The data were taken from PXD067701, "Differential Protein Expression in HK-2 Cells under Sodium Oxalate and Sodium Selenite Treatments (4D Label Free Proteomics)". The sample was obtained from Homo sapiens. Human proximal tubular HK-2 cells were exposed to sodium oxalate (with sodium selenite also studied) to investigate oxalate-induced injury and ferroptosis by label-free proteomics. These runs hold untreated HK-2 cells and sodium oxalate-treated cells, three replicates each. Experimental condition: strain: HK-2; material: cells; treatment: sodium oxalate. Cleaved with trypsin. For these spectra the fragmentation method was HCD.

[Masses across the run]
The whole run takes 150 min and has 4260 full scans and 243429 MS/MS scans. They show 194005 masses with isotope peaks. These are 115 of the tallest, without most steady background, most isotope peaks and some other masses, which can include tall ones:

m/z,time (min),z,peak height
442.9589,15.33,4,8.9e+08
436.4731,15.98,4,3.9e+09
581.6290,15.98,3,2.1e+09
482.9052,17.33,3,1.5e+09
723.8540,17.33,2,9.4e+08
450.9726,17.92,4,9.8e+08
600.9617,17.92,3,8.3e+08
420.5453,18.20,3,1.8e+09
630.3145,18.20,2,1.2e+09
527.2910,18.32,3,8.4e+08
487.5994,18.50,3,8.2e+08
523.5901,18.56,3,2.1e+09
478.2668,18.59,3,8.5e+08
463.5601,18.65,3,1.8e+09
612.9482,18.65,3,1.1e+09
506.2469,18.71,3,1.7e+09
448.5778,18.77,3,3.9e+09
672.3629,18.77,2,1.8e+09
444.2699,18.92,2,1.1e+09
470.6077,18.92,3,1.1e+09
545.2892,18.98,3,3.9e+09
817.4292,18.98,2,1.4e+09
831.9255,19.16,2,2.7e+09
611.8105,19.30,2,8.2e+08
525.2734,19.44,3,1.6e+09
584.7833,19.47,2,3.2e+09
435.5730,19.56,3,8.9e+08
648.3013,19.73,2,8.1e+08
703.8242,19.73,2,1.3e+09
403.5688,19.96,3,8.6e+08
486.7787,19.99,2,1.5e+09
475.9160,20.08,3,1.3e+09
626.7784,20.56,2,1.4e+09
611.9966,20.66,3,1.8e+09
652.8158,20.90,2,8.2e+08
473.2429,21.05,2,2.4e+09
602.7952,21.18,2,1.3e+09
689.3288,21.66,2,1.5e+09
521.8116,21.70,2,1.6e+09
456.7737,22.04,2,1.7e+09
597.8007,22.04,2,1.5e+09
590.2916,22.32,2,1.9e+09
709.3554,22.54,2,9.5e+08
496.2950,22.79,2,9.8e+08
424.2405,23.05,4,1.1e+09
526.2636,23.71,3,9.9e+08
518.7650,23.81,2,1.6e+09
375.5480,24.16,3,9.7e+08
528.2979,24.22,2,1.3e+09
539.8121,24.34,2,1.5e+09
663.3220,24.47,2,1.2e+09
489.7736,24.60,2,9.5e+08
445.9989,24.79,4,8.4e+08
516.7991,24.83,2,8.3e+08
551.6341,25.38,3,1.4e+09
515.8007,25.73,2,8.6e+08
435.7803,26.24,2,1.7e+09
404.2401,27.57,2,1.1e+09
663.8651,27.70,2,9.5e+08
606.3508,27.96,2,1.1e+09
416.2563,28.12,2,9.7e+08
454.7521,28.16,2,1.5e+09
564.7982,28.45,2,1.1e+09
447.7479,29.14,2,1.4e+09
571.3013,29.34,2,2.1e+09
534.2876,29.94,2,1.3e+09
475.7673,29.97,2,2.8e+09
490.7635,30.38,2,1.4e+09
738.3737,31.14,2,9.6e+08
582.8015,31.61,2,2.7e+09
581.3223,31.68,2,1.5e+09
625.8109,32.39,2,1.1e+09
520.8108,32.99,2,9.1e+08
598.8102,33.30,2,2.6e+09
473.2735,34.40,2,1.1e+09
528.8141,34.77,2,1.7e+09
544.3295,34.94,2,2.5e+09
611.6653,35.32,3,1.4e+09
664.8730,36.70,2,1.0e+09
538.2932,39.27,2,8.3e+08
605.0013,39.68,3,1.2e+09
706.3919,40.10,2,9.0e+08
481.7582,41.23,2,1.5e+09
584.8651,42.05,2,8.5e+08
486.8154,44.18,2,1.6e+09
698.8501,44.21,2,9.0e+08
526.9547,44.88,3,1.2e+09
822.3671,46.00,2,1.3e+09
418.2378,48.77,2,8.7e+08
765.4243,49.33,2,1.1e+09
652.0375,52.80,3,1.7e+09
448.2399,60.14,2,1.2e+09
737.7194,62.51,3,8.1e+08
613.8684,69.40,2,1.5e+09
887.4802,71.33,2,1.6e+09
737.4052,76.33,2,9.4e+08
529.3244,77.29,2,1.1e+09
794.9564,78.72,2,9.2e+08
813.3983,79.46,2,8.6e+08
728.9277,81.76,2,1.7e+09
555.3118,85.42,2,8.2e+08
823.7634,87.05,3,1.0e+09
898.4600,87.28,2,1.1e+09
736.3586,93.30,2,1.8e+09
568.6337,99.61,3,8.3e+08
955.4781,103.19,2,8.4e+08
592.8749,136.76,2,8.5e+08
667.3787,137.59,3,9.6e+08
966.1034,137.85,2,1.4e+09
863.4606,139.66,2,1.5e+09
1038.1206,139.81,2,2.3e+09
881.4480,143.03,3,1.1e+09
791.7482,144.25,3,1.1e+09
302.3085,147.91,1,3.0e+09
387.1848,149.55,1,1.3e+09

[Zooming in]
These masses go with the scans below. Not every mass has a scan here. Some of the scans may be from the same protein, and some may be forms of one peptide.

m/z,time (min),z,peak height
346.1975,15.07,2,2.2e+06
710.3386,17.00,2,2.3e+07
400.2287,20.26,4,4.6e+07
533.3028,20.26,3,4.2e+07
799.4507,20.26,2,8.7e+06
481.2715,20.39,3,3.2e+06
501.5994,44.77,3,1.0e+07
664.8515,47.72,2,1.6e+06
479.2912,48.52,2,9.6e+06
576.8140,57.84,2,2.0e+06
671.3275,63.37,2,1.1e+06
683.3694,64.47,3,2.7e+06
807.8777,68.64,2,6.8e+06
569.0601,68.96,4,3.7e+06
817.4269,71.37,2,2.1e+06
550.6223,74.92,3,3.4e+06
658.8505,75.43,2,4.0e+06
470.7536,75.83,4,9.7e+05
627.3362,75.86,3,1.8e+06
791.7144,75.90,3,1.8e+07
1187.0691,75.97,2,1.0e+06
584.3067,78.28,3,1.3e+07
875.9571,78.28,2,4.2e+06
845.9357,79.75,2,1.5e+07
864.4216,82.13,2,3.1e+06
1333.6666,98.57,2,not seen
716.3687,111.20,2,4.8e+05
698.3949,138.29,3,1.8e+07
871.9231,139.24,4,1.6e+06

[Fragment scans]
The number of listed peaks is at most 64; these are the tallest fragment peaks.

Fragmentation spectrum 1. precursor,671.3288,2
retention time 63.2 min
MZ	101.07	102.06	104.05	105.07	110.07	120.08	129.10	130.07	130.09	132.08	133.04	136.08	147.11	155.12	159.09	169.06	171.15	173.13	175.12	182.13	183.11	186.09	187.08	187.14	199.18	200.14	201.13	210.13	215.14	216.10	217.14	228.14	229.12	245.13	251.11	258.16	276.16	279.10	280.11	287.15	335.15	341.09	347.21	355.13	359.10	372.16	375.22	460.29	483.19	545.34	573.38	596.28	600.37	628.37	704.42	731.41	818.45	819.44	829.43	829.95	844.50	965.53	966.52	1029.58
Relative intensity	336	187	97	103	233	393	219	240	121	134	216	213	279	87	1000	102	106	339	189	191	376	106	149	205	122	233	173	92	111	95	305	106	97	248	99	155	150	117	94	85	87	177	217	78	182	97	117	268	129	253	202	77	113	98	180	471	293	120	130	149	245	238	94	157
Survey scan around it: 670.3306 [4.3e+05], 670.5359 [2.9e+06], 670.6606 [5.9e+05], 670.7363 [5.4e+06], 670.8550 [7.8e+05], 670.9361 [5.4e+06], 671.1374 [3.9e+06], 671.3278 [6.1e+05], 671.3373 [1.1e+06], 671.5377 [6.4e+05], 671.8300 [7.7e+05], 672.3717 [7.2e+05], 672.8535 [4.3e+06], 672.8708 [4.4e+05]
Identified fragments: y1 +R = 175.12, y2 +T = 276.16, y3 +A = 347.21, y4 +L = 460.29, y5 +I = 573.38, y6 +M = 704.42, y7 +N = 818.45, y8 +F = 965.53, y2-H2O = 258.16, b3-H2O = 359.10, a1 = 102.06, Imm-M = 104.05, Imm-F = 120.08, Imm-C(cam) = 133.04
Peptide call: ESC(cam)FNMILATR
Conf.: high, 99%
Competing matches: none
Source protein: Annexin A7 (ANXA7, P20073)

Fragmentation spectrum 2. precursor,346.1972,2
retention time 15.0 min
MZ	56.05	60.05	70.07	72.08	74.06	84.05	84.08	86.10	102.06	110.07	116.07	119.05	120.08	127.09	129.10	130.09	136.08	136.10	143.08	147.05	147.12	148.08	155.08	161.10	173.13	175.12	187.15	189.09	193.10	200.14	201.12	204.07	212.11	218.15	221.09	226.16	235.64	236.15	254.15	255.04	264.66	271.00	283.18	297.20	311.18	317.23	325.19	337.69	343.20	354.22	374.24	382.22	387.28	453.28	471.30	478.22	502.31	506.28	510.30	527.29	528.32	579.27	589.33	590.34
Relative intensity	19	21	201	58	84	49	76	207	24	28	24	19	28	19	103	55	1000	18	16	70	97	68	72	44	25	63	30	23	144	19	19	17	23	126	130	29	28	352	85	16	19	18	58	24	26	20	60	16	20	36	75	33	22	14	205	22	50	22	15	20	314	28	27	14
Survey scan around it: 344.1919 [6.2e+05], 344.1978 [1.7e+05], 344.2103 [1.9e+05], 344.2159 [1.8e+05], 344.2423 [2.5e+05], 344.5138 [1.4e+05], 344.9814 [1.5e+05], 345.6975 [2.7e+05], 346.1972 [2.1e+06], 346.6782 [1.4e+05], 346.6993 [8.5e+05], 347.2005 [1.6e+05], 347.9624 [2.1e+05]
Identified fragments: y1 +K = 147.12, y2 +A = 218.15, y4 +GV = 374.24, y5 +P = 471.30, y5++ = 236.15, y6 +G = 528.32, y6++ = 264.66, b2 +YG = 221.09, y1-H2O = 129.10, y1-NH3 = 130.09, y2-H2O = 200.14, y2-NH3 = 201.12, a2 = 193.10, prec-NH3++ = 337.69, int(GP-CO) = 127.09, int(GP) = 155.08, int(GPG) = 212.11, int(PGV) = 254.15, int(GPGV) = 311.18, int(PGVA) = 325.19, Imm-P = 70.07, Imm-V = 72.08, Imm-K-NH3 = 84.08, Imm-Y = 136.08
Peptide call: YGPGVAK
Conf.: high, 98%
Competing matches: none
Source protein: Filamin-A (FLNA, P21333)

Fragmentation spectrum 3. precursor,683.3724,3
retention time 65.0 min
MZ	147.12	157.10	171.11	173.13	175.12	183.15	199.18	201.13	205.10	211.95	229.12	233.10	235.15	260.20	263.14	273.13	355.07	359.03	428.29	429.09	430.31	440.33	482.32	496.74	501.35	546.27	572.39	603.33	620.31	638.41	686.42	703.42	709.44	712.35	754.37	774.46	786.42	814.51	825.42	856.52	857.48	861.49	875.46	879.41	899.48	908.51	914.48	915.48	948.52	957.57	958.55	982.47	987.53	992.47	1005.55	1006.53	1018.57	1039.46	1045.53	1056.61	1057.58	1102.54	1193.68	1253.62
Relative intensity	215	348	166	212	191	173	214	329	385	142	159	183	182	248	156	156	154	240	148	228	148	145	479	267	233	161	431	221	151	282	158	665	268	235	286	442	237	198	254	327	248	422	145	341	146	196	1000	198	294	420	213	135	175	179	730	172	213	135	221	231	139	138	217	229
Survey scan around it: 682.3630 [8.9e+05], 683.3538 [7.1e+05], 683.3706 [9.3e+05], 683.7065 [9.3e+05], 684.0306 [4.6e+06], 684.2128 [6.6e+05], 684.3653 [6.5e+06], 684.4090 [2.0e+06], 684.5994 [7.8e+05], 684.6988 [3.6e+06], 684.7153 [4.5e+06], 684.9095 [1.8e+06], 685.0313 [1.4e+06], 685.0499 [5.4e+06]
Identified fragments: y1 +R = 175.12, y4 +PIP = 482.32, y6 +GV = 638.41, y7 +A = 709.44, y8 +F = 856.52, y9 +T = 957.57, y10 +V = 1056.61, y11 +H = 1193.68, y17++ = 908.51, b2 +TM = 233.10, b9 = 992.47, b9++ = 496.74, b10++ +V = 546.27, y17-H2O++ = 899.48, a2 = 205.10
Peptide call: TMEGVHTVHVTFAGVPIPR
Conf.: fairly high, 90%
Competing matches: none
Source protein: Filamin-A (FLNA, P21333)

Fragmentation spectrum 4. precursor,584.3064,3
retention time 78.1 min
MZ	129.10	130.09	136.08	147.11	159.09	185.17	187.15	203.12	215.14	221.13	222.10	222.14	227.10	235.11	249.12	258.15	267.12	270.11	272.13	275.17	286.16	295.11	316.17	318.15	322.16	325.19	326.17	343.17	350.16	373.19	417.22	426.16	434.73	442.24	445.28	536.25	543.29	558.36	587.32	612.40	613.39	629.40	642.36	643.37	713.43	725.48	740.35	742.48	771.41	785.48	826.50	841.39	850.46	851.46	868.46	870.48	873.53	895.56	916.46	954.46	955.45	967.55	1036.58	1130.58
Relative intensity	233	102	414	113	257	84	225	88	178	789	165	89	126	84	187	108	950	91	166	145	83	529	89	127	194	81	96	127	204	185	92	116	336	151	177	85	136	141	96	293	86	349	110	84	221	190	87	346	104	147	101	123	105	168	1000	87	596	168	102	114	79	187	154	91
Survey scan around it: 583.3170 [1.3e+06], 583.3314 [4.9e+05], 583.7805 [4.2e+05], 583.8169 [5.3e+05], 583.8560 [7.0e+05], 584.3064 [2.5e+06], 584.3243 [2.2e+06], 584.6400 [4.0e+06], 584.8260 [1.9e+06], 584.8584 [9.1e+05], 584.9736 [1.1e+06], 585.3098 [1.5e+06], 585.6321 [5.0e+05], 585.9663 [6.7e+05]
Identified fragments: y1 +K = 147.11, y4 +GTH = 442.24, y5 +T = 543.29, y6 +V = 642.36, y7 +E = 771.41, y8 +P = 868.46, y8++ = 434.73, y9 +V = 967.55, y10 +Y = 1130.58, b2 +TF = 249.12, y1-H2O = 129.10, y1-NH3 = 130.09, y8-H2O = 850.46, b3-H2O = 318.15, b4-H2O = 417.22, a2 = 221.13, int(VTG) = 258.15, int(VPE) = 326.17, int(SVW) = 373.19, int(SVWY) = 536.25, Imm-Y = 136.08, Imm-W = 159.09
Peptide call: TFSVWYVPEVTGTHK
Conf.: high, 99%
Competing matches: none
Source protein: Filamin-A (FLNA, P21333)

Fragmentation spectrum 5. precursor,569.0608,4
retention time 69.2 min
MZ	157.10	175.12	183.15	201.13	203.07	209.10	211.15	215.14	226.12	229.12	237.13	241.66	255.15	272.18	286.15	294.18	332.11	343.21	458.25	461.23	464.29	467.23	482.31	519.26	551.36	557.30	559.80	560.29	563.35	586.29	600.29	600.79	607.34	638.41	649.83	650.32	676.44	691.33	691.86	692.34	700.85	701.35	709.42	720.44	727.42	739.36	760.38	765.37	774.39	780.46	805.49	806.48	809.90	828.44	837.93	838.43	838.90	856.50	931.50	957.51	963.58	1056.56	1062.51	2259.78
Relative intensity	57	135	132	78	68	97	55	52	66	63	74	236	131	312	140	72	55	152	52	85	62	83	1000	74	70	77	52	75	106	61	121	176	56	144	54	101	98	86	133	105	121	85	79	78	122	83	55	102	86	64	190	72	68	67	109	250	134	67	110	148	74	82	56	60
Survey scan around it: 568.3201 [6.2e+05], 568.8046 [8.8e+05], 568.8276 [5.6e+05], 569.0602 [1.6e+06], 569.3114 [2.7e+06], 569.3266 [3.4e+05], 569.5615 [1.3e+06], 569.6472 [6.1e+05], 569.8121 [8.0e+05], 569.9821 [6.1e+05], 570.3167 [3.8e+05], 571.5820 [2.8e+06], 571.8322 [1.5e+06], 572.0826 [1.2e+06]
Relative to scan 3, the neutral mass is about 225.12 Da heavier. The peaks in common include scan 3's y1, y4, y6 and y8.
Identified fragments: y1 +R = 175.12, y2 +P = 272.18, y4 +PI = 482.31, y4++ = 241.66, y6 +GV = 638.41, y8 +FA = 856.50, b2 +QP = 226.12, y2-NH3 = 255.15, y15-H2O++ = 806.48, b10-H2O = 1062.51, b11-H2O++ = 600.29, b11-NH3++ = 600.79, b12-H2O++ = 649.83, b12-NH3++ = 650.32, b13-NH3++ = 700.85, b14-NH3++ = 774.39, b15-NH3++ = 809.90, b16-H2O++ = 837.93, int(EGV) = 286.15
Peptide call: QPTMEGVHTVHVTFAGVPIPR
Conf.: fairly high, 90%
Competing matches: none
Source protein: Filamin-A (FLNA, P21333)

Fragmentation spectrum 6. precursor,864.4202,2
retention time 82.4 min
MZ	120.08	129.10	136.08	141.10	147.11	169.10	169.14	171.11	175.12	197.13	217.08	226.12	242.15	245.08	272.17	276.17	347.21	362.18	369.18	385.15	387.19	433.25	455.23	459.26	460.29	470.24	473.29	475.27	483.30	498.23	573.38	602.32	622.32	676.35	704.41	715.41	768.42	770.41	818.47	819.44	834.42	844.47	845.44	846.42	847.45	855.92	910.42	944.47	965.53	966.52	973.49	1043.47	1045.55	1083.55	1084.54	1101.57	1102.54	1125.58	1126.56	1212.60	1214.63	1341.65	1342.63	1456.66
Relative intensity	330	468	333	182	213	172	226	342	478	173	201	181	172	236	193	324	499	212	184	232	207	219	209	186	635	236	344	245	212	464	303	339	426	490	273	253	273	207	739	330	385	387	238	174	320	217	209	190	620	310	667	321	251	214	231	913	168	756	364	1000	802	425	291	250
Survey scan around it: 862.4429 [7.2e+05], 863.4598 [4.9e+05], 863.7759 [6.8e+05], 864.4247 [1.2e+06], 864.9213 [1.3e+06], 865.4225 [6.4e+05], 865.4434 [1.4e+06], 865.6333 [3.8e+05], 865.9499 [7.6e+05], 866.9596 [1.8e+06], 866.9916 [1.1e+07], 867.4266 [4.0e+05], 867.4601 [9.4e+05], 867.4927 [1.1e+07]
Relative to scan 1, the neutral mass is about 386.18 Da heavier. Recurring here: that scan's y1, y3, y4, y5, y6, y7 and y8.
Identified fragments: y1 +R = 175.12, y2 +T = 276.17, y3 +A = 347.21, y4 +L = 460.29, y5 +I = 573.38, y6 +M = 704.41, y7 +N = 818.47, y8 +F = 965.53, y9 +C(cam) = 1125.58, y10 +S = 1212.60, y11 +E = 1341.65, y12 +D = 1456.66, b2 +LG = 171.11, b4 +TD = 387.19, b4-H2O = 369.18, b5-H2O = 498.23, prec-NH3++ = 855.92, Imm-F = 120.08
Peptide call: LGTDESC(cam)FNMILATR
Conf.: high, 99%
Competing matches: none
Source protein: Annexin A7 (ANXA7, P20073)

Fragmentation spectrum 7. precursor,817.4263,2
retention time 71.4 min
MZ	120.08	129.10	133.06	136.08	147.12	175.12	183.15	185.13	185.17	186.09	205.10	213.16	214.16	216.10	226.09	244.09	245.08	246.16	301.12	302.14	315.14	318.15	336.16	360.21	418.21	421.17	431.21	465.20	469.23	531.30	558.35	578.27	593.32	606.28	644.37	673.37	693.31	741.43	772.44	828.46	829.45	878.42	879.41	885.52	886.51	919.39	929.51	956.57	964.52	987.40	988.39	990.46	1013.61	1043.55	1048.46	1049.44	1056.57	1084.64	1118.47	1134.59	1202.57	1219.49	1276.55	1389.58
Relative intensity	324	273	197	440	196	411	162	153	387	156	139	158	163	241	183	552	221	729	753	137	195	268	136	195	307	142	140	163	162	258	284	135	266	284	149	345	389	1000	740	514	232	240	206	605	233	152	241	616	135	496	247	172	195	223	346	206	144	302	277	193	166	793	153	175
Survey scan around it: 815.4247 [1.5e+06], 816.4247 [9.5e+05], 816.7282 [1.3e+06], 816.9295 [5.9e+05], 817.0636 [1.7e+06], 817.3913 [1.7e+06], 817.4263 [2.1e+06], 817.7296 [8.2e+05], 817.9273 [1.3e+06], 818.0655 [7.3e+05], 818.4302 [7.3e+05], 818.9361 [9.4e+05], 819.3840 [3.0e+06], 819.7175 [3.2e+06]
Identified fragments: y1 +R = 175.12, y3 +AN = 360.21, y5 +VV = 558.35, y6 +D = 673.37, y7 +V = 772.44, y8 +I = 885.52, y9 +A = 956.57, y10 +Q = 1084.64, b2 +FG = 205.10, b4 +TD = 421.17, Imm-F = 120.08
Peptide call: FGTDEQAIVDVVANR
Conf.: high, 99%
Competing matches: none
Source protein: Annexin A7 (ANXA7, P20073)

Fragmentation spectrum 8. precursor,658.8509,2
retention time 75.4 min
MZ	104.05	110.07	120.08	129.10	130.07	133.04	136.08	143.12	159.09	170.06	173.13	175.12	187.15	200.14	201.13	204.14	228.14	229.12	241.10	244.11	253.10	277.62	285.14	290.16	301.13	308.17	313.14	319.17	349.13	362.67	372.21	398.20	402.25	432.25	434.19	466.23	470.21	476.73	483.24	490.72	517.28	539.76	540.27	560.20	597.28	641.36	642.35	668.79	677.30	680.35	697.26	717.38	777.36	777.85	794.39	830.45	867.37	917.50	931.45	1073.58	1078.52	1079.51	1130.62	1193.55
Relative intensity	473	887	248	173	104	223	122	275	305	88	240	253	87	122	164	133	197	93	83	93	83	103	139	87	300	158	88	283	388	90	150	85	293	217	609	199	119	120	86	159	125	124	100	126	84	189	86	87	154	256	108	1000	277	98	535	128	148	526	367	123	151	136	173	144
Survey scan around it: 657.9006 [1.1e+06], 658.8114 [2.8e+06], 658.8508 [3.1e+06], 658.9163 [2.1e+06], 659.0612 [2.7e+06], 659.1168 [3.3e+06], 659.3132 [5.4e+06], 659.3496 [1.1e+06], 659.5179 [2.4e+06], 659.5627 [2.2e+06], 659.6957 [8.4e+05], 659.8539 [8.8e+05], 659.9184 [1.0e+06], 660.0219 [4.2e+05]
Identified fragments: y1 +R = 175.12, y6 = 717.38, y8 +SI = 917.50, y10 +GV = 1073.58, y11 +G = 1130.62, b2 +WG = 244.11, b3 +G = 301.13, b8-NH3 = 794.39, Imm-F = 120.08, Imm-W = 159.09
Peptide call: WGGVSIPNSPFR
Conf.: high, 99%
Competing matches: none
Source protein: Filamin-A (FLNA, P21333)

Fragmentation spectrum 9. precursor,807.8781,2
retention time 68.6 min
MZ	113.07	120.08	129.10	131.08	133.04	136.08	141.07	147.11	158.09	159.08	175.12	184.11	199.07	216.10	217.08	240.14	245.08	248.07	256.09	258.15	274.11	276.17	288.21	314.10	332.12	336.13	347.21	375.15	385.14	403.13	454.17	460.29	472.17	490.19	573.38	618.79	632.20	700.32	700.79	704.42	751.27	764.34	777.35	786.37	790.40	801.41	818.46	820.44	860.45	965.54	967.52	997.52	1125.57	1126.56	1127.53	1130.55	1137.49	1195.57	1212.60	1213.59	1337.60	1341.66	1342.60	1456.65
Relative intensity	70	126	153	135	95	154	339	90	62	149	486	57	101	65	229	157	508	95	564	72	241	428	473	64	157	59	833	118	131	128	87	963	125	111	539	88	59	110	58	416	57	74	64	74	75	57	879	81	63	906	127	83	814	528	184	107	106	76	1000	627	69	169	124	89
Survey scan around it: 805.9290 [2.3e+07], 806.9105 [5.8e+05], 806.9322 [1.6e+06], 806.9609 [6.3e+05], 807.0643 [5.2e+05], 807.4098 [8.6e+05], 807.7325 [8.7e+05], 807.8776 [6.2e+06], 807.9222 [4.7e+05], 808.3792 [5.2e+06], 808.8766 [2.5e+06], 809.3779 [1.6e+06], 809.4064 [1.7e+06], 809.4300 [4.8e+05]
Against scan 6, the neutral mass is about 113.08 Da lighter. The peaks in common include scan 6's y5, y6, y7, y8, y9, y10, y11 and y12. Moved by the same mass: scan 6's b4 to 274.11 (b3 here).
Identified fragments: y1 +R = 175.12, y2 +T = 276.17, y3 +A = 347.21, y4 +L = 460.29, y5 +I = 573.38, y6 +M = 704.42, y7 +N = 818.46, y8 +F = 965.54, y9 +C(cam) = 1125.57, y10 +S = 1212.60, y11 +E = 1341.66, y12 +D = 1456.65, b2 +GT = 159.08, b3 +D = 274.11, b5 +ES = 490.19, y1-NH3 = 158.09, y10-NH3 = 1195.57, b2-H2O = 141.07, b3-H2O = 256.09, b4-H2O = 385.14, b5-H2O = 472.17, b6-H2O = 632.20, a2 = 131.08, int(TD-H2O) = 199.07, int(TD) = 217.08, int(DE) = 245.08, int(SC(cam)) = 248.07, int(DES-H2O) = 314.10, int(DES) = 332.12, Imm-F = 120.08, Imm-C(cam) = 133.04
Peptide call: GTDESC(cam)FNMILATR
Conf.: high, 99%
Competing matches: none
Source protein: Annexin A7 (ANXA7, P20073)

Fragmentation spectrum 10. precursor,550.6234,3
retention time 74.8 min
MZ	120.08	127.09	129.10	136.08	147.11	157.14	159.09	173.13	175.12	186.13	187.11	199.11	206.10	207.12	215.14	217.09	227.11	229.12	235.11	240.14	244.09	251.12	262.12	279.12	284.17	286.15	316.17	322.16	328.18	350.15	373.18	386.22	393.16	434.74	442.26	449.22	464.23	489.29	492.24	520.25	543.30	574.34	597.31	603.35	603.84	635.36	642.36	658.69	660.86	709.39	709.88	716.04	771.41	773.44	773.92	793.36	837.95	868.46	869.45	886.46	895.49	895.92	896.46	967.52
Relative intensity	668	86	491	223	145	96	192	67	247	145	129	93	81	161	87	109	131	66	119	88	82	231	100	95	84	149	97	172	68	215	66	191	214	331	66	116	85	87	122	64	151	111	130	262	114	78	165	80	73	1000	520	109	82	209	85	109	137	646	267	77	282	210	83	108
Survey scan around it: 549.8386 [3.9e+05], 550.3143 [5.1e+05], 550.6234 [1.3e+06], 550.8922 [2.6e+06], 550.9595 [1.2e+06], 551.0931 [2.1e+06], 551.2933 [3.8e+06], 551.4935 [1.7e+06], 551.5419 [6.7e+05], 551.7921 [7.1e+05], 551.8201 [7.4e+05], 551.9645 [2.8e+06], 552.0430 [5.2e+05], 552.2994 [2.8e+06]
Compared with scan 4, this peptide measures about 101.05 Da lighter. The peaks in common include that scan's y1, y5, y6, y7, y8 and y8++.
Identified fragments: y1 +K = 147.11, y2 +H = 284.17, y5 +TGT = 543.30, y6 +V = 642.36, y7 +E = 771.41, y8 +P = 868.46, y8++ = 434.74, y9 +V = 967.52, b2 +FS = 235.11, b4 +VW = 520.25, y1-H2O = 129.10, b2-H2O = 217.09, b3-H2O = 316.17, a2 = 207.12, int(VWY) = 449.22, Imm-F = 120.08, Imm-Y = 136.08, Imm-W = 159.09
Peptide call: FSVWYVPEVTGTHK
Conf.: high, 99%
Competing matches: none
Source protein: Filamin-A (FLNA, P21333)

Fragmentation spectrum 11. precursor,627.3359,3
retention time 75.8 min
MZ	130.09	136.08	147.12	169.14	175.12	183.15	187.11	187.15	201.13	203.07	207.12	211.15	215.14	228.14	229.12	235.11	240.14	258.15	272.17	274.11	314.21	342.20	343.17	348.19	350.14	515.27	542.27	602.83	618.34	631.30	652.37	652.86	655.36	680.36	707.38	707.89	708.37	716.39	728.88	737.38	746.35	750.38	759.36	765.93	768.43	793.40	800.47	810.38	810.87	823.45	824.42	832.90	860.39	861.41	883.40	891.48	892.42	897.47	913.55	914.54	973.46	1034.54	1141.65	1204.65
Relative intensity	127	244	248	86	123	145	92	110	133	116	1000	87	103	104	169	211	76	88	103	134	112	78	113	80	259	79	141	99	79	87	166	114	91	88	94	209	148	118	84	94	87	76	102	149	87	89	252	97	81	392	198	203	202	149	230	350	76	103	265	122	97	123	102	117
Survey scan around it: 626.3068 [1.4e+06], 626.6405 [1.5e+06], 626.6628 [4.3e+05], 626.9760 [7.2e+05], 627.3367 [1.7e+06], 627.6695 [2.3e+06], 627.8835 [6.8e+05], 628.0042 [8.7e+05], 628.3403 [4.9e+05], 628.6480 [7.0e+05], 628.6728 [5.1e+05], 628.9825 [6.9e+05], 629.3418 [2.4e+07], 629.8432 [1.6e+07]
Identified fragments: y1 +K = 147.12, y4 +GSG = 348.19, y6 +GH = 542.27, y7 +L = 655.36, y8 +L = 768.43, y9 +E = 897.47, y10 +H = 1034.54, y12 +GL = 1204.65, y12++ = 602.83, y13++ +V = 652.37, y14++ +Q = 716.39, y15++ +V = 765.93, y16++ +D = 823.45, b2 +SF = 235.11, b3 +D = 350.14, y1-NH3 = 130.09, y2-NH3 = 187.11, y14-H2O++ = 707.38, y14-NH3++ = 707.89, a2 = 207.12
Peptide call: SFDVQVGLHELLGHGSGK
Conf.: high, 99%
Competing matches: none
Source protein: Dipeptidyl peptidase 3 (DPP3, Q9NY33)

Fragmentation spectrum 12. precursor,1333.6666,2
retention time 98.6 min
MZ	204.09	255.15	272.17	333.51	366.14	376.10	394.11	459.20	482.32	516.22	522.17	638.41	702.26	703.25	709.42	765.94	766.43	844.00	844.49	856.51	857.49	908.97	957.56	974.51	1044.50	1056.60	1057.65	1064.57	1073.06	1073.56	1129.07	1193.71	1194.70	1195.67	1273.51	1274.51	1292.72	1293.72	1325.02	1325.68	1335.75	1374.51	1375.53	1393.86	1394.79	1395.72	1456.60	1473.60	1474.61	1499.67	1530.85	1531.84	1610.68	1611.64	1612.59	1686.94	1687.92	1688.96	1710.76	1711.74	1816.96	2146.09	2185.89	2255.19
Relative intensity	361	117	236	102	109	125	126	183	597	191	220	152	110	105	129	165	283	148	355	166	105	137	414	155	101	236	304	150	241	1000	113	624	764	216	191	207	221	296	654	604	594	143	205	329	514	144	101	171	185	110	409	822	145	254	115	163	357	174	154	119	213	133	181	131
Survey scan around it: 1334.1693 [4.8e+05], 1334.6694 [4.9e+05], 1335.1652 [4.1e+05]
Relative to scan 5, the neutral mass is about 393.10 Da heavier. Recurring here: scan 5's y2, y4, y6 and y8.
Identified fragments: y2 +PR = 272.17, y4 +PI = 482.32, y6 +GV = 638.41, y8 +FA = 856.51, y9 +T = 957.56, y10 +V = 1056.60, y14 = 1530.85, y14++ = 765.94, y16 +GV = 1686.94, y16++ = 844.00, y20++ = 1073.06, b3 +C(pyrocam)SY = 394.11, b4 +Q = 522.17, b11 = 1273.51, b13 +TV = 1473.60, b14 +H = 1610.68, y2-NH3 = 255.15, y20-NH3++ = 1064.57, y21-H2O = 2255.19, b3-H2O = 376.10, b6-H2O = 702.26, b6-NH3 = 703.25, b13-NH3 = 1456.60, int(PTME) = 459.20, y14++ isotope = 766.43, b11 isotope = 1274.51, b13 isotope = 1474.61
Peptide call: C(pyrocam)SYQPTMEGVHTVHVTFAGVPIPR
Conf.: medium, 70%
Competing matches: none
Source protein: Filamin-A (FLNA, P21333), if the peptide is right

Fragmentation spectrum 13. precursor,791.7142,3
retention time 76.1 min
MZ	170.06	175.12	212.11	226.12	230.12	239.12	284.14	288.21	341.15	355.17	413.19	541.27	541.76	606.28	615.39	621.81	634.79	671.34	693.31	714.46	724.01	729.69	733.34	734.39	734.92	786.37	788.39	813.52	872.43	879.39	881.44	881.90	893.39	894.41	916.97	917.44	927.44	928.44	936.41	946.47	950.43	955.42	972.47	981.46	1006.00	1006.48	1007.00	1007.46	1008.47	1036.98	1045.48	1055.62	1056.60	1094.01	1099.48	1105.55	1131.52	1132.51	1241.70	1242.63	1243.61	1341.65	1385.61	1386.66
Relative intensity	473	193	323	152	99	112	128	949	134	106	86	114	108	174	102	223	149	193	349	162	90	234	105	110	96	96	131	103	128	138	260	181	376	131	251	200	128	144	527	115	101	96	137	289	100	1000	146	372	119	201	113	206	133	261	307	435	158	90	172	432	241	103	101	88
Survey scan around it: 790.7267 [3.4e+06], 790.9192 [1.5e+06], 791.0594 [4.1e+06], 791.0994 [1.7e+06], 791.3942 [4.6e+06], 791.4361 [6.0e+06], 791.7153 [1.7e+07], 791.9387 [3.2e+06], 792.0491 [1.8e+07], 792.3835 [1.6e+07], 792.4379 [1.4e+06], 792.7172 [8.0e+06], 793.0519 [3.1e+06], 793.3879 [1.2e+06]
Identified fragments: y1 +R = 175.12, y2 +I = 288.21, y6 = 733.34, y7 +C(cam) = 893.39, y8 +L = 1006.48, y9 +V = 1105.55, y10++ +H = 621.81, y11 +V = 1341.65, y11++ = 671.34, y13++ +YA = 788.39, y15++ +GE = 881.44, y17++ +EA = 981.46, y18++ +Q = 1045.48, y19++ +P = 1094.01, y19+++ = 729.69, b2 +WP = 284.14, b10 = 1131.52, b11++ +H = 634.79, y15-H2O++ = 872.43, y17-H2O++ = 972.47, y18-NH3++ = 1036.98
Peptide call: WPQEAGEYAVHVLC(cam)NSEDIR
Conf.: high, 99%
Competing matches: none
Source protein: Filamin-A (FLNA, P21333)

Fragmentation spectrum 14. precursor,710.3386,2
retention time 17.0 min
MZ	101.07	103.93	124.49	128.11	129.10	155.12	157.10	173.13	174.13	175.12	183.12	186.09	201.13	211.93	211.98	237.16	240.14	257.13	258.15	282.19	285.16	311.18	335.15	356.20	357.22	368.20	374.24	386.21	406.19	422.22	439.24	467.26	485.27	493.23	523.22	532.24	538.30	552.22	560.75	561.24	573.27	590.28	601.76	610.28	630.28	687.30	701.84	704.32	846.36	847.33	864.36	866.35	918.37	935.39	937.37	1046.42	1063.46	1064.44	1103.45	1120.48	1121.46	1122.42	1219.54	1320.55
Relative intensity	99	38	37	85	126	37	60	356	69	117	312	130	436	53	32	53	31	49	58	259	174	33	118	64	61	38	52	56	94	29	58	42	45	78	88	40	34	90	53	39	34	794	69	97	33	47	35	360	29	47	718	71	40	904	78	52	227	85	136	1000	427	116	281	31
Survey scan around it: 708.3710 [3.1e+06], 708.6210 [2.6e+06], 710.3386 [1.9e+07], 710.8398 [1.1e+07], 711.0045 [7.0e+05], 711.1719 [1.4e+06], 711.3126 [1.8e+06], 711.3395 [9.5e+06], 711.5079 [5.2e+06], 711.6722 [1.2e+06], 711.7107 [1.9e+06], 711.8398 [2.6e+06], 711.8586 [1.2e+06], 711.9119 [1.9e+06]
Identified fragments: y1 +R = 175.12, y2 +C(cam) = 335.15, y3 +A = 406.19, y4 +S = 493.23, y5 +P = 590.28, y6 +N = 704.32, y7 +C(cam) = 864.36, y8 +A = 935.39, y9 +Q = 1063.46, y9++ = 532.24, y10 +G = 1120.48, y10++ = 560.75, y11 +V = 1219.54, y11++ = 610.28, b2 +VT = 201.13, b4 +VG = 357.22, b5 +Q = 485.27, y6-NH3 = 687.30, y7-NH3 = 847.33, y8-NH3 = 918.37, y9-NH3 = 1046.42, y9-H2O++ = 523.22, y10-NH3 = 1103.45, y10-NH3++ = 552.22, y11-NH3++ = 601.76, b2-H2O = 183.12, b3-H2O = 282.19, b5-H2O = 467.26, b6-H2O = 538.30, a2 = 173.13, prec-NH3++ = 701.84, int(VG-CO) = 129.10, int(VG) = 157.10, int(GQ) = 186.09, int(GQA) = 257.13, int(VGQ) = 285.16, int(TVGQ) = 386.21, Imm-Q = 101.07
Peptide call: VTVGQAC(cam)NPSAC(cam)R
Conf.: high, 99%
Competing matches: none
Source protein: Filamin-A (FLNA, P21333)

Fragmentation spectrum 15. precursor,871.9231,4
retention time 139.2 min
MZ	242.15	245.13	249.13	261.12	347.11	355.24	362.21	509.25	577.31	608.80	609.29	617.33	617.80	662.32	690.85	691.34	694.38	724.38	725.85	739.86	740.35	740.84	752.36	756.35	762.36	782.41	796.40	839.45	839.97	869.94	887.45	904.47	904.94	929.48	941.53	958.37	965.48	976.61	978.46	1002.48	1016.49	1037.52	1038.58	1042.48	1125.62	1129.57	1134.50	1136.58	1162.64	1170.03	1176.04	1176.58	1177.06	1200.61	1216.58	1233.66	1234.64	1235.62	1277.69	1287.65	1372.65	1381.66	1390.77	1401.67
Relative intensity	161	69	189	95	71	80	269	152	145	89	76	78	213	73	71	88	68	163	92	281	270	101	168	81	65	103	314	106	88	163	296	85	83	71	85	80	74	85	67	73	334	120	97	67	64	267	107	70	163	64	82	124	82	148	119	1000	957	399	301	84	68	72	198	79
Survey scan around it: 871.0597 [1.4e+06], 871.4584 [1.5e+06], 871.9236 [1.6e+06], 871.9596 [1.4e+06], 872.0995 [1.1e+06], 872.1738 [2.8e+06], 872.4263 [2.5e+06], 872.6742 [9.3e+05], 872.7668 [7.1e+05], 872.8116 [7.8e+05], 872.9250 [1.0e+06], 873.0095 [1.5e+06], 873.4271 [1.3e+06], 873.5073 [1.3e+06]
Identified fragments: y5 = 577.31, y6 +F = 724.38, y7 +Y = 887.45, y8 +E = 1016.49, y9 +L = 1129.57, y10 +A = 1200.61, y11 +S = 1287.65, y12 +N = 1401.67, y20++ = 1176.58, y26+++ = 1002.48, b12++ = 617.80, b14++ +PF = 739.86, b15++ +I = 796.40, b16++ +F = 869.94, b19++ +SEE = 1042.48, b21+++ +NS = 762.36, b12-H2O = 1216.58, b12-H2O++ = 608.80, b21-NH3++ = 1134.50, b22-NH3++ = 1170.03, b25-NH3++ = 1372.65
Peptide call: SAALHGLC(cam)HDATPFIFSEENSALEYFGEMLK
Conf.: fairly high, 90%
Competing matches: none
Source protein: DNA-directed RNA polymerase I subunit RPA2 (POLR1B, Q9H9Y6)

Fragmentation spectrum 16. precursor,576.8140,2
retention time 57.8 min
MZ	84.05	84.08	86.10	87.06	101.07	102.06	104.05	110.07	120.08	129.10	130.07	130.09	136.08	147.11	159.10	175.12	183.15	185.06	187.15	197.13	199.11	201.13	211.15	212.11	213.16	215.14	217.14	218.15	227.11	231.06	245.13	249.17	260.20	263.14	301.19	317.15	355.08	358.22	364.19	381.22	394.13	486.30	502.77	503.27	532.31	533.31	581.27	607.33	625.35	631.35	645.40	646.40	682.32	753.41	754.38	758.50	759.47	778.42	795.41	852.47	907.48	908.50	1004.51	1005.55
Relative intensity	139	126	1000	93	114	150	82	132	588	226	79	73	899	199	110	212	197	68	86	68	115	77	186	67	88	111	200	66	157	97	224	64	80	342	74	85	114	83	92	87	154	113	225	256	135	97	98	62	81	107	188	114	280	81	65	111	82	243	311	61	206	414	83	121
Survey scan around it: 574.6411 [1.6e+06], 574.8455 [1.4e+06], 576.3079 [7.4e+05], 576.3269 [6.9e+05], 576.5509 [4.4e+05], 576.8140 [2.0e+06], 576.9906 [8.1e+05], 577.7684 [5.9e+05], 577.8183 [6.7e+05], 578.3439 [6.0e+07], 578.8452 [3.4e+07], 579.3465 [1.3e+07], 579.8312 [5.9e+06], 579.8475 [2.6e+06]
Identified fragments: y1 +R = 175.12, y4 +YQD = 581.27, y5 +T = 682.32, y6 +L = 795.41, y7 +L = 908.50, y8 +P = 1005.55, y8++ = 503.27, b2 +FP = 245.13, b3 +L = 358.22, a2 = 217.14, int(PL-CO) = 183.15, int(LT-CO) = 187.15, int(LT-H2O) = 197.13, int(PL) = 211.15, int(LT) = 215.14, Imm-Q-NH3 = 84.05, Imm-L/I = 86.10, Imm-Q = 101.07, Imm-F = 120.08, Imm-Y = 136.08
Peptide call: FPLLTYQDR
Conf.: high, 99%
Competing matches: none
Source protein: DNA-directed RNA polymerase I subunit RPA2 (POLR1B, Q9H9Y6)

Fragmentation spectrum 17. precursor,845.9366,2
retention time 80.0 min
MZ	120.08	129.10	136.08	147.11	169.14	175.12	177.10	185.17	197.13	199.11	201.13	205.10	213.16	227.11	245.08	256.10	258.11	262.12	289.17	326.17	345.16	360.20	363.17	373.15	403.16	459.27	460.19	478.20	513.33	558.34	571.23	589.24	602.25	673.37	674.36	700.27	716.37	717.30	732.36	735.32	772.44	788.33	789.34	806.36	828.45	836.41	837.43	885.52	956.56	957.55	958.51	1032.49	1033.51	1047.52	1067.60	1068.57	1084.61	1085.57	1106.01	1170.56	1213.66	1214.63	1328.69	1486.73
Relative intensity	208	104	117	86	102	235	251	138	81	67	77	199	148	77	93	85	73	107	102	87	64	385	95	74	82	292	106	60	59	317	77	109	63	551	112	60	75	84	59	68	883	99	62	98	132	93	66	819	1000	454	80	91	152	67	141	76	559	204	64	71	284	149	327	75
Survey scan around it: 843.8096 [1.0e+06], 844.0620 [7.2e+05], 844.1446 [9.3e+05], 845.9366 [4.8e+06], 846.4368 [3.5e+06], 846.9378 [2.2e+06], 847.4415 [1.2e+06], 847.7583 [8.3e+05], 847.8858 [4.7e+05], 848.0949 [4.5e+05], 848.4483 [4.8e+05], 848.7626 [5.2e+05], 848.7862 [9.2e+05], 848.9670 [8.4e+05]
Against scan 7, the neutral mass is about 57.02 Da heavier. Shared peaks include that scan's y1, y3, y5, y6, y7, y8 and y9. Moved by the same mass: that scan's b2 to 262.12 (b3 here), b4 to 478.20 (b5 here).
Identified fragments: y1 +R = 175.12, y2 +N = 289.17, y3 +A = 360.20, y4 +V = 459.27, y5 +V = 558.34, y6 +D = 673.37, y7 +V = 772.44, y8 +I = 885.52, y9 +A = 956.56, y10 +Q = 1084.61, y11 +E = 1213.66, y12 +D = 1328.69, b2 +GF = 205.10, b3 +G = 262.12, b4 +T = 363.17, b5 +D = 478.20, b8 +EQA = 806.36, y10-NH3 = 1067.60, b4-H2O = 345.16, b5-H2O = 460.19, b6-H2O = 589.24, b7-H2O = 717.30, b8-H2O = 788.33, a2 = 177.10, prec-NH3++ = 837.43, int(IV-CO) = 185.17, int(IV) = 213.16, int(DE) = 245.08, int(EQ) = 258.11, Imm-F = 120.08
Peptide call: GFGTDEQAIVDVVANR
Conf.: high, 99%
Competing matches: none
Source protein: Annexin A7 (ANXA7, P20073)

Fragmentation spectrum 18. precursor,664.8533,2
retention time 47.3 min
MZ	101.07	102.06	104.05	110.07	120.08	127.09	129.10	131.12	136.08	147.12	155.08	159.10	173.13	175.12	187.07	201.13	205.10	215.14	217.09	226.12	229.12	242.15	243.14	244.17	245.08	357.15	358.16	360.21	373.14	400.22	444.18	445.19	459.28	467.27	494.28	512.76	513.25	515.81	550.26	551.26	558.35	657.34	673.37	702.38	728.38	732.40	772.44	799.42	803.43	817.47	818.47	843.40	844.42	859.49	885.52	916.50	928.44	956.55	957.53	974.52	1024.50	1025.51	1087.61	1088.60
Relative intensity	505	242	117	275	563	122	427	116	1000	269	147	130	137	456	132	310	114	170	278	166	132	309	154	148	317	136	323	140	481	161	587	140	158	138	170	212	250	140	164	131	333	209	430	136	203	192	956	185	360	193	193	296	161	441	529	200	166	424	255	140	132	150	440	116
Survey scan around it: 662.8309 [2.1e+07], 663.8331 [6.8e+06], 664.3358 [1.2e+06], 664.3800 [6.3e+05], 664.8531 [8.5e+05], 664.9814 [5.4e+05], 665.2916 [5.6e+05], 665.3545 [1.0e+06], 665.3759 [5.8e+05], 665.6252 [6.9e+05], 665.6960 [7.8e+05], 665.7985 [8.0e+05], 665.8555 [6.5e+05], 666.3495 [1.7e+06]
Compared with scan 7, the neutral mass is about 305.15 Da lighter. Shared peaks include scan 7's y1, y3, y5, y6, y7, y8 and y9.
Identified fragments: y1 +R = 175.12, y3 +AN = 360.21, y4 +V = 459.28, y5 +V = 558.35, y6 +D = 673.37, y7 +V = 772.44, y8 +I = 885.52, y9 +A = 956.55, b2 +DE = 245.08, b3 +Q = 373.14, b4 +A = 444.18, a2 = 217.09, Imm-Q = 101.07, Imm-E = 102.06
Peptide call: DEQAIVDVVANR
Conf.: high, 99%
Competing matches: none
Source protein: Annexin A7 (ANXA7, P20073)

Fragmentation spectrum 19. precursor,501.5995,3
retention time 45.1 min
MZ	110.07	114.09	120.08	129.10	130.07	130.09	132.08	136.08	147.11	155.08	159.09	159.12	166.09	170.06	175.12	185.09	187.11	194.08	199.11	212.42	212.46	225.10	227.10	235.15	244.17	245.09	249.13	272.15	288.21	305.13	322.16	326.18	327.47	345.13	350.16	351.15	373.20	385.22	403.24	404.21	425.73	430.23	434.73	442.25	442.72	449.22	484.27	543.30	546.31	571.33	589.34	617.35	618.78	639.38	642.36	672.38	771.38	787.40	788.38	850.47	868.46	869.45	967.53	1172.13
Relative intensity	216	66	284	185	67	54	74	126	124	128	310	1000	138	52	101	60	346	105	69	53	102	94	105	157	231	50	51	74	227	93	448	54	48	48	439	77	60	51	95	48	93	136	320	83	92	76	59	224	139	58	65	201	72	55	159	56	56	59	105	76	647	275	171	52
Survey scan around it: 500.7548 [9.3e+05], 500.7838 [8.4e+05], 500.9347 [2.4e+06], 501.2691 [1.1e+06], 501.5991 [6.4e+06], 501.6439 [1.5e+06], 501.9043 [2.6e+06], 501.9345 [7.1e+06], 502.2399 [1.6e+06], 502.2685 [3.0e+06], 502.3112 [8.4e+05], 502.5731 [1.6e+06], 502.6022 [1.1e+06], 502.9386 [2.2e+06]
Relative to scan 10, this peptide measures about 147.07 Da lighter. The peaks in common include scan 10's y1, y5, y6, y8, y8++ and y9.
Identified fragments: y1 +K = 147.11, y3 +TH = 385.22, y4 +G = 442.25, y5 +T = 543.30, y5++ = 272.15, y6 +V = 642.36, y8 +PE = 868.46, y8++ = 434.73, y9 +V = 967.53, y9++ = 484.27, b2 +SV = 187.11, y1-H2O = 129.10, y1-NH3 = 130.09, y8-H2O++ = 425.73, int(VWY) = 449.22, Imm-H = 110.07, Imm-Y = 136.08, Imm-W = 159.09
Peptide call: SVWYVPEVTGTHK
Conf.: high, 99%
Competing matches: none
Source protein: Filamin-A (FLNA, P21333)

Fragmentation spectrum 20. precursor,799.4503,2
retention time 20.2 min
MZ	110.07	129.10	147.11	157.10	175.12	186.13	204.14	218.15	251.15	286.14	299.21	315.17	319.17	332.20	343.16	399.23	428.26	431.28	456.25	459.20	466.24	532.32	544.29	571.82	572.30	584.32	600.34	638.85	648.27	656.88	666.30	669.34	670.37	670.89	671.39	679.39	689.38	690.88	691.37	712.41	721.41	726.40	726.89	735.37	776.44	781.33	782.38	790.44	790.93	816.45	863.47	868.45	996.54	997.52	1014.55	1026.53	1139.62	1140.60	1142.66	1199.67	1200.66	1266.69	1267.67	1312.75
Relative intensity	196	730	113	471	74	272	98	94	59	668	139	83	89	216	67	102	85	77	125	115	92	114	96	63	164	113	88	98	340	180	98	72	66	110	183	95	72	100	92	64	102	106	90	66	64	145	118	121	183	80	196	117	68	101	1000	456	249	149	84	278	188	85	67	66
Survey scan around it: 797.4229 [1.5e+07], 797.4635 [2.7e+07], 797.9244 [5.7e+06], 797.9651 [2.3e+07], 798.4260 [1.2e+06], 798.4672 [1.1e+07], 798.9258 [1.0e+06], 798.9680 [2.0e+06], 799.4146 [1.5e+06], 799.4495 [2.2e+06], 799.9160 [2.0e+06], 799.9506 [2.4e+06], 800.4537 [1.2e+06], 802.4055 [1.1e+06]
Identified fragments: y1 +K = 147.11, y2 +A = 218.15, y3 +N = 332.20, y5 +TV = 532.32, y6 +F = 679.39, y7 +H = 816.45, y9 +PT = 1014.55, y10 +K = 1142.66, y10++ = 571.82, y11 +G = 1199.67, y11++ = 600.34, y12 +L = 1312.75, y12++ = 656.88, y13++ +E = 721.41, b2 +GV = 157.10, b3 +E = 286.14, b4 +L = 399.23, b5 +G = 456.25, b11++ = 584.32, b12 +V = 1266.69, b13++ +N = 690.88, b14++ +A = 726.40, y3-NH3 = 315.17, y9-H2O = 996.54, y9-NH3 = 997.52, a2 = 129.10, a5 = 428.26, prec-H2O++ = 790.44, prec-NH3++ = 790.93, int(GK) = 186.13, int(LGK) = 299.21, Imm-H = 110.07
Peptide call: GVELGKPTHFTVNAK
Conf.: high, 99%
Competing matches: none
Source protein: Filamin-A (FLNA, P21333)

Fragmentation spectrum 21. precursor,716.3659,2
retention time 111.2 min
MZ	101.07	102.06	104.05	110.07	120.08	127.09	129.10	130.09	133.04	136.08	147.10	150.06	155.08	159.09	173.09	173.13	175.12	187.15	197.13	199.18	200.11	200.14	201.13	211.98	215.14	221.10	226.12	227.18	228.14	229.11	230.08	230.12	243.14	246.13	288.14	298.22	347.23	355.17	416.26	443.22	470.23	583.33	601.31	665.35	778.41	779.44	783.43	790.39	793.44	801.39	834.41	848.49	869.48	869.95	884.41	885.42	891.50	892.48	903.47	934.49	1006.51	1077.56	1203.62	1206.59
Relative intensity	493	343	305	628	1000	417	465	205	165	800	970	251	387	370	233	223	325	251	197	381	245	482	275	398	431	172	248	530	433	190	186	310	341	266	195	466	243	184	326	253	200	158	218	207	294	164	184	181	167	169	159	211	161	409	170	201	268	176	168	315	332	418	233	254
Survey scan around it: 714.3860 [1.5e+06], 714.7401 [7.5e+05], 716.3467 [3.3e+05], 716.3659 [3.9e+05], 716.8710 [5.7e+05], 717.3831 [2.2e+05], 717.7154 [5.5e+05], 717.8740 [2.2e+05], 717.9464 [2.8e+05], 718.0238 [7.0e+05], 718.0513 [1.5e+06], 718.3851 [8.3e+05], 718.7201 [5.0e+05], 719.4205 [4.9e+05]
Identified fragments: y1 +R = 175.12, y6 = 778.41, y7 +I = 891.50, y8 +D = 1006.51, y9 +A = 1077.56, y10 +E = 1206.59, b2 +GP = 155.08, b3 +A = 226.12, b4 +E = 355.17, a2 = 127.09, Imm-E = 102.06, Imm-F = 120.08
Peptide call: GPAEADIDFDIIR
Conf.: fairly high, 90%
Competing matches: none
Source protein: Filamin-A (FLNA, P21333)

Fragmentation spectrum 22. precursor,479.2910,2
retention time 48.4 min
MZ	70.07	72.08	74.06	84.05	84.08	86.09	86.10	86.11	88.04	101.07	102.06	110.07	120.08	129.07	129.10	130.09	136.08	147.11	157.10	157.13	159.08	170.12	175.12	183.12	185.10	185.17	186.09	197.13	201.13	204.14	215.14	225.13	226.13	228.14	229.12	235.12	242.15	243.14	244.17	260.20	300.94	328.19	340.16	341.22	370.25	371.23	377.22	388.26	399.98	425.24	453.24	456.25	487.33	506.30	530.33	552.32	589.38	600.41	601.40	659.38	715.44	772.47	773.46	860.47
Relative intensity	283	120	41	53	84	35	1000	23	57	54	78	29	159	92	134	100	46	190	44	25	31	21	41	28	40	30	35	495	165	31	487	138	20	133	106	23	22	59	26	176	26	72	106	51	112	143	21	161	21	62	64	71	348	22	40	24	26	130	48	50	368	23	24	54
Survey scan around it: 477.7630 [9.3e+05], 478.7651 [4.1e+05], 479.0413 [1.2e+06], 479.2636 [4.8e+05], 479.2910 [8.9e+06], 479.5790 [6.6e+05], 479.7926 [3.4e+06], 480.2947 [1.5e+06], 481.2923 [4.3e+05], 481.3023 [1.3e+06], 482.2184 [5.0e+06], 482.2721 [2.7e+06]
Identified fragments: y1 +K = 147.11, y2 +I = 260.20, y3 +Q = 388.26, y4 +V = 487.33, y4++ = 244.17, y5 +L = 600.41, y6 +D = 715.44, b2 +EI = 243.14, y1-H2O = 129.10, y1-NH3 = 130.09, y3-H2O = 370.25, y3-NH3 = 371.23, b2-H2O = 225.13, b3-H2O = 340.16, b4-H2O = 453.24, a1 = 102.06, a2 = 215.14, int(ID-CO) = 201.13, int(VQ) = 228.14, int(ID) = 229.12, int(LVQ) = 341.22, int(DLVQ) = 456.25, Imm-V = 72.08, Imm-E-H2O = 84.05, Imm-K-NH3 = 84.08, Imm-L/I = 86.10, Imm-D = 88.04, Imm-Q = 101.07
Peptide call: EIDLVQIK
Conf.: high, 99%
Competing matches: none
Source protein: Annexin A7 (ANXA7, P20073)

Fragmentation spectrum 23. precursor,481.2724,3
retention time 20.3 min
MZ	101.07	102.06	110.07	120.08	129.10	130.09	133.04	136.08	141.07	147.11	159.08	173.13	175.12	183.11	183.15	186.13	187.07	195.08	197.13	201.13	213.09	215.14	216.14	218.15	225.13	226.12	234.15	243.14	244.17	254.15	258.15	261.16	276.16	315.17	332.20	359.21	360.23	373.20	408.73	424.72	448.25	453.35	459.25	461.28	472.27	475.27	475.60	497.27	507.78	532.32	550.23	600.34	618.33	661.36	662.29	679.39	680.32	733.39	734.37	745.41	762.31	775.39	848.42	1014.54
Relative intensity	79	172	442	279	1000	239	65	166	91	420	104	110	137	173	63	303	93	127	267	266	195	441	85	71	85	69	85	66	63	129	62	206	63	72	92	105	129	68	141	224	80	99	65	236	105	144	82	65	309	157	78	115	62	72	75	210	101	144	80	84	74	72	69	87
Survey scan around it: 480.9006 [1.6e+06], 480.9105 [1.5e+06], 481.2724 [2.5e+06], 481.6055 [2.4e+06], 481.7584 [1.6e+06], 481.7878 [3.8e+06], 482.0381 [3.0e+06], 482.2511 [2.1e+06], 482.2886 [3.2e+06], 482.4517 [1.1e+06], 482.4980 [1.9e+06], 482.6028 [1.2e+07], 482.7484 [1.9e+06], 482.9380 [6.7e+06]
Against scan 20, this peptide measures about 156.09 Da lighter. Shared peaks include that scan's y1, y2, y3, y5, y6, y9 and y11++. Shifted by that mass: scan 20's b4 to 243.14 (b2 here).
Identified fragments: y1 +K = 147.11, y2 +A = 218.15, y3 +N = 332.20, y5 +TV = 532.32, y6 +F = 679.39, y7++ +H = 408.73, y8++ +T = 459.25, y9 +P = 1014.54, y9++ = 507.78, y11++ +GK = 600.34, b2 +EL = 243.14, y1-H2O = 129.10, y1-NH3 = 130.09, y2-NH3 = 201.13, y3-NH3 = 315.17, y5-NH3++ = 258.15, b2-H2O = 225.13, b5-H2O++ = 254.15, b7-H2O = 745.41, b7-H2O++ = 373.20, b9-H2O++ = 497.27, a1 = 102.06, a2 = 215.14, prec-H2O+++ = 475.27, prec-NH3+++ = 475.60, int(GK) = 186.13, Imm-H = 110.07, Imm-F = 120.08
Peptide call: ELGKPTHFTVNAK
Conf.: high, 99%
Competing matches: none
Source protein: Filamin-A (FLNA, P21333)

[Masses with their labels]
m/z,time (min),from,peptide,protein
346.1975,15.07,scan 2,YGPGVAK,FLNA
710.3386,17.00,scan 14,VTVGQAC(cam)NPSAC(cam)R,FLNA
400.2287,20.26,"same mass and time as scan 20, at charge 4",GVELGKPTHFTVNAK,FLNA
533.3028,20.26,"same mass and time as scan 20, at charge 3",GVELGKPTHFTVNAK,FLNA
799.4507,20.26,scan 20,GVELGKPTHFTVNAK,FLNA
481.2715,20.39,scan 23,ELGKPTHFTVNAK,FLNA
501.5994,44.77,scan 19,SVWYVPEVTGTHK,FLNA
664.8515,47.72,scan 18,DEQAIVDVVANR,ANXA7
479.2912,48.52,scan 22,EIDLVQIK,ANXA7
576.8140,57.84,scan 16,FPLLTYQDR,POLR1B
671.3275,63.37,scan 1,ESC(cam)FNMILATR,ANXA7
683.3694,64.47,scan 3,TMEGVHTVHVTFAGVPIPR,FLNA
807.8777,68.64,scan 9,GTDESC(cam)FNMILATR,ANXA7
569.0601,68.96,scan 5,QPTMEGVHTVHVTFAGVPIPR,FLNA
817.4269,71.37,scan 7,FGTDEQAIVDVVANR,ANXA7
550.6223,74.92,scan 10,FSVWYVPEVTGTHK,FLNA
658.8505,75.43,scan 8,WGGVSIPNSPFR,FLNA
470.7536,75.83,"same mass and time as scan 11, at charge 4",SFDVQVGLHELLGHGSGK,DPP3
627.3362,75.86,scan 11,SFDVQVGLHELLGHGSGK,DPP3
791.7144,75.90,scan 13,WPQEAGEYAVHVLC(cam)NSEDIR,FLNA
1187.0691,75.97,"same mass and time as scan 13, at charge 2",WPQEAGEYAVHVLC(cam)NSEDIR,FLNA
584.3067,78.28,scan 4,TFSVWYVPEVTGTHK,FLNA
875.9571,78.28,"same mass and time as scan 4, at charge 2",TFSVWYVPEVTGTHK,FLNA
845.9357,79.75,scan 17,GFGTDEQAIVDVVANR,ANXA7
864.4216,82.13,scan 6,LGTDESC(cam)FNMILATR,ANXA7
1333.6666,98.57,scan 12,C(pyrocam)SYQPTMEGVHTVHVTFAGVPIPR (uncertain),"FLNA, if the peptide is right"
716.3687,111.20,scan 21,GPAEADIDFDIIR,FLNA
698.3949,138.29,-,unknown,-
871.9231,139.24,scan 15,SAALHGLC(cam)HDATPFIFSEENSALEYFGEMLK,POLR1B

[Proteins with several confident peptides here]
- Scans 1, 6, 7, 9, 17, 18 and 22: 7 peptides of Annexin A7 (ANXA7, P20073). These scans cover residues 200-215, 357-371 and 448-455 of its 488 residues.
- Scans 2, 3, 4, 5, 8, 10, 13, 14, 19, 20, 21 and 23: 12 peptides of Filamin-A (FLNA, P21333). These scans cover residues 341-355, 447-467, 472-484, 636-655, 749-760, 775-781, 816-828 and 886-900 of its 2647 residues. Scan 12 may belong here too.
- Scans 15 and 16: 2 peptides of DNA-directed RNA polymerase I subunit RPA2 (POLR1B, Q9H9Y6). These scans cover residues 698-706 and 937-967 of its 1135 residues.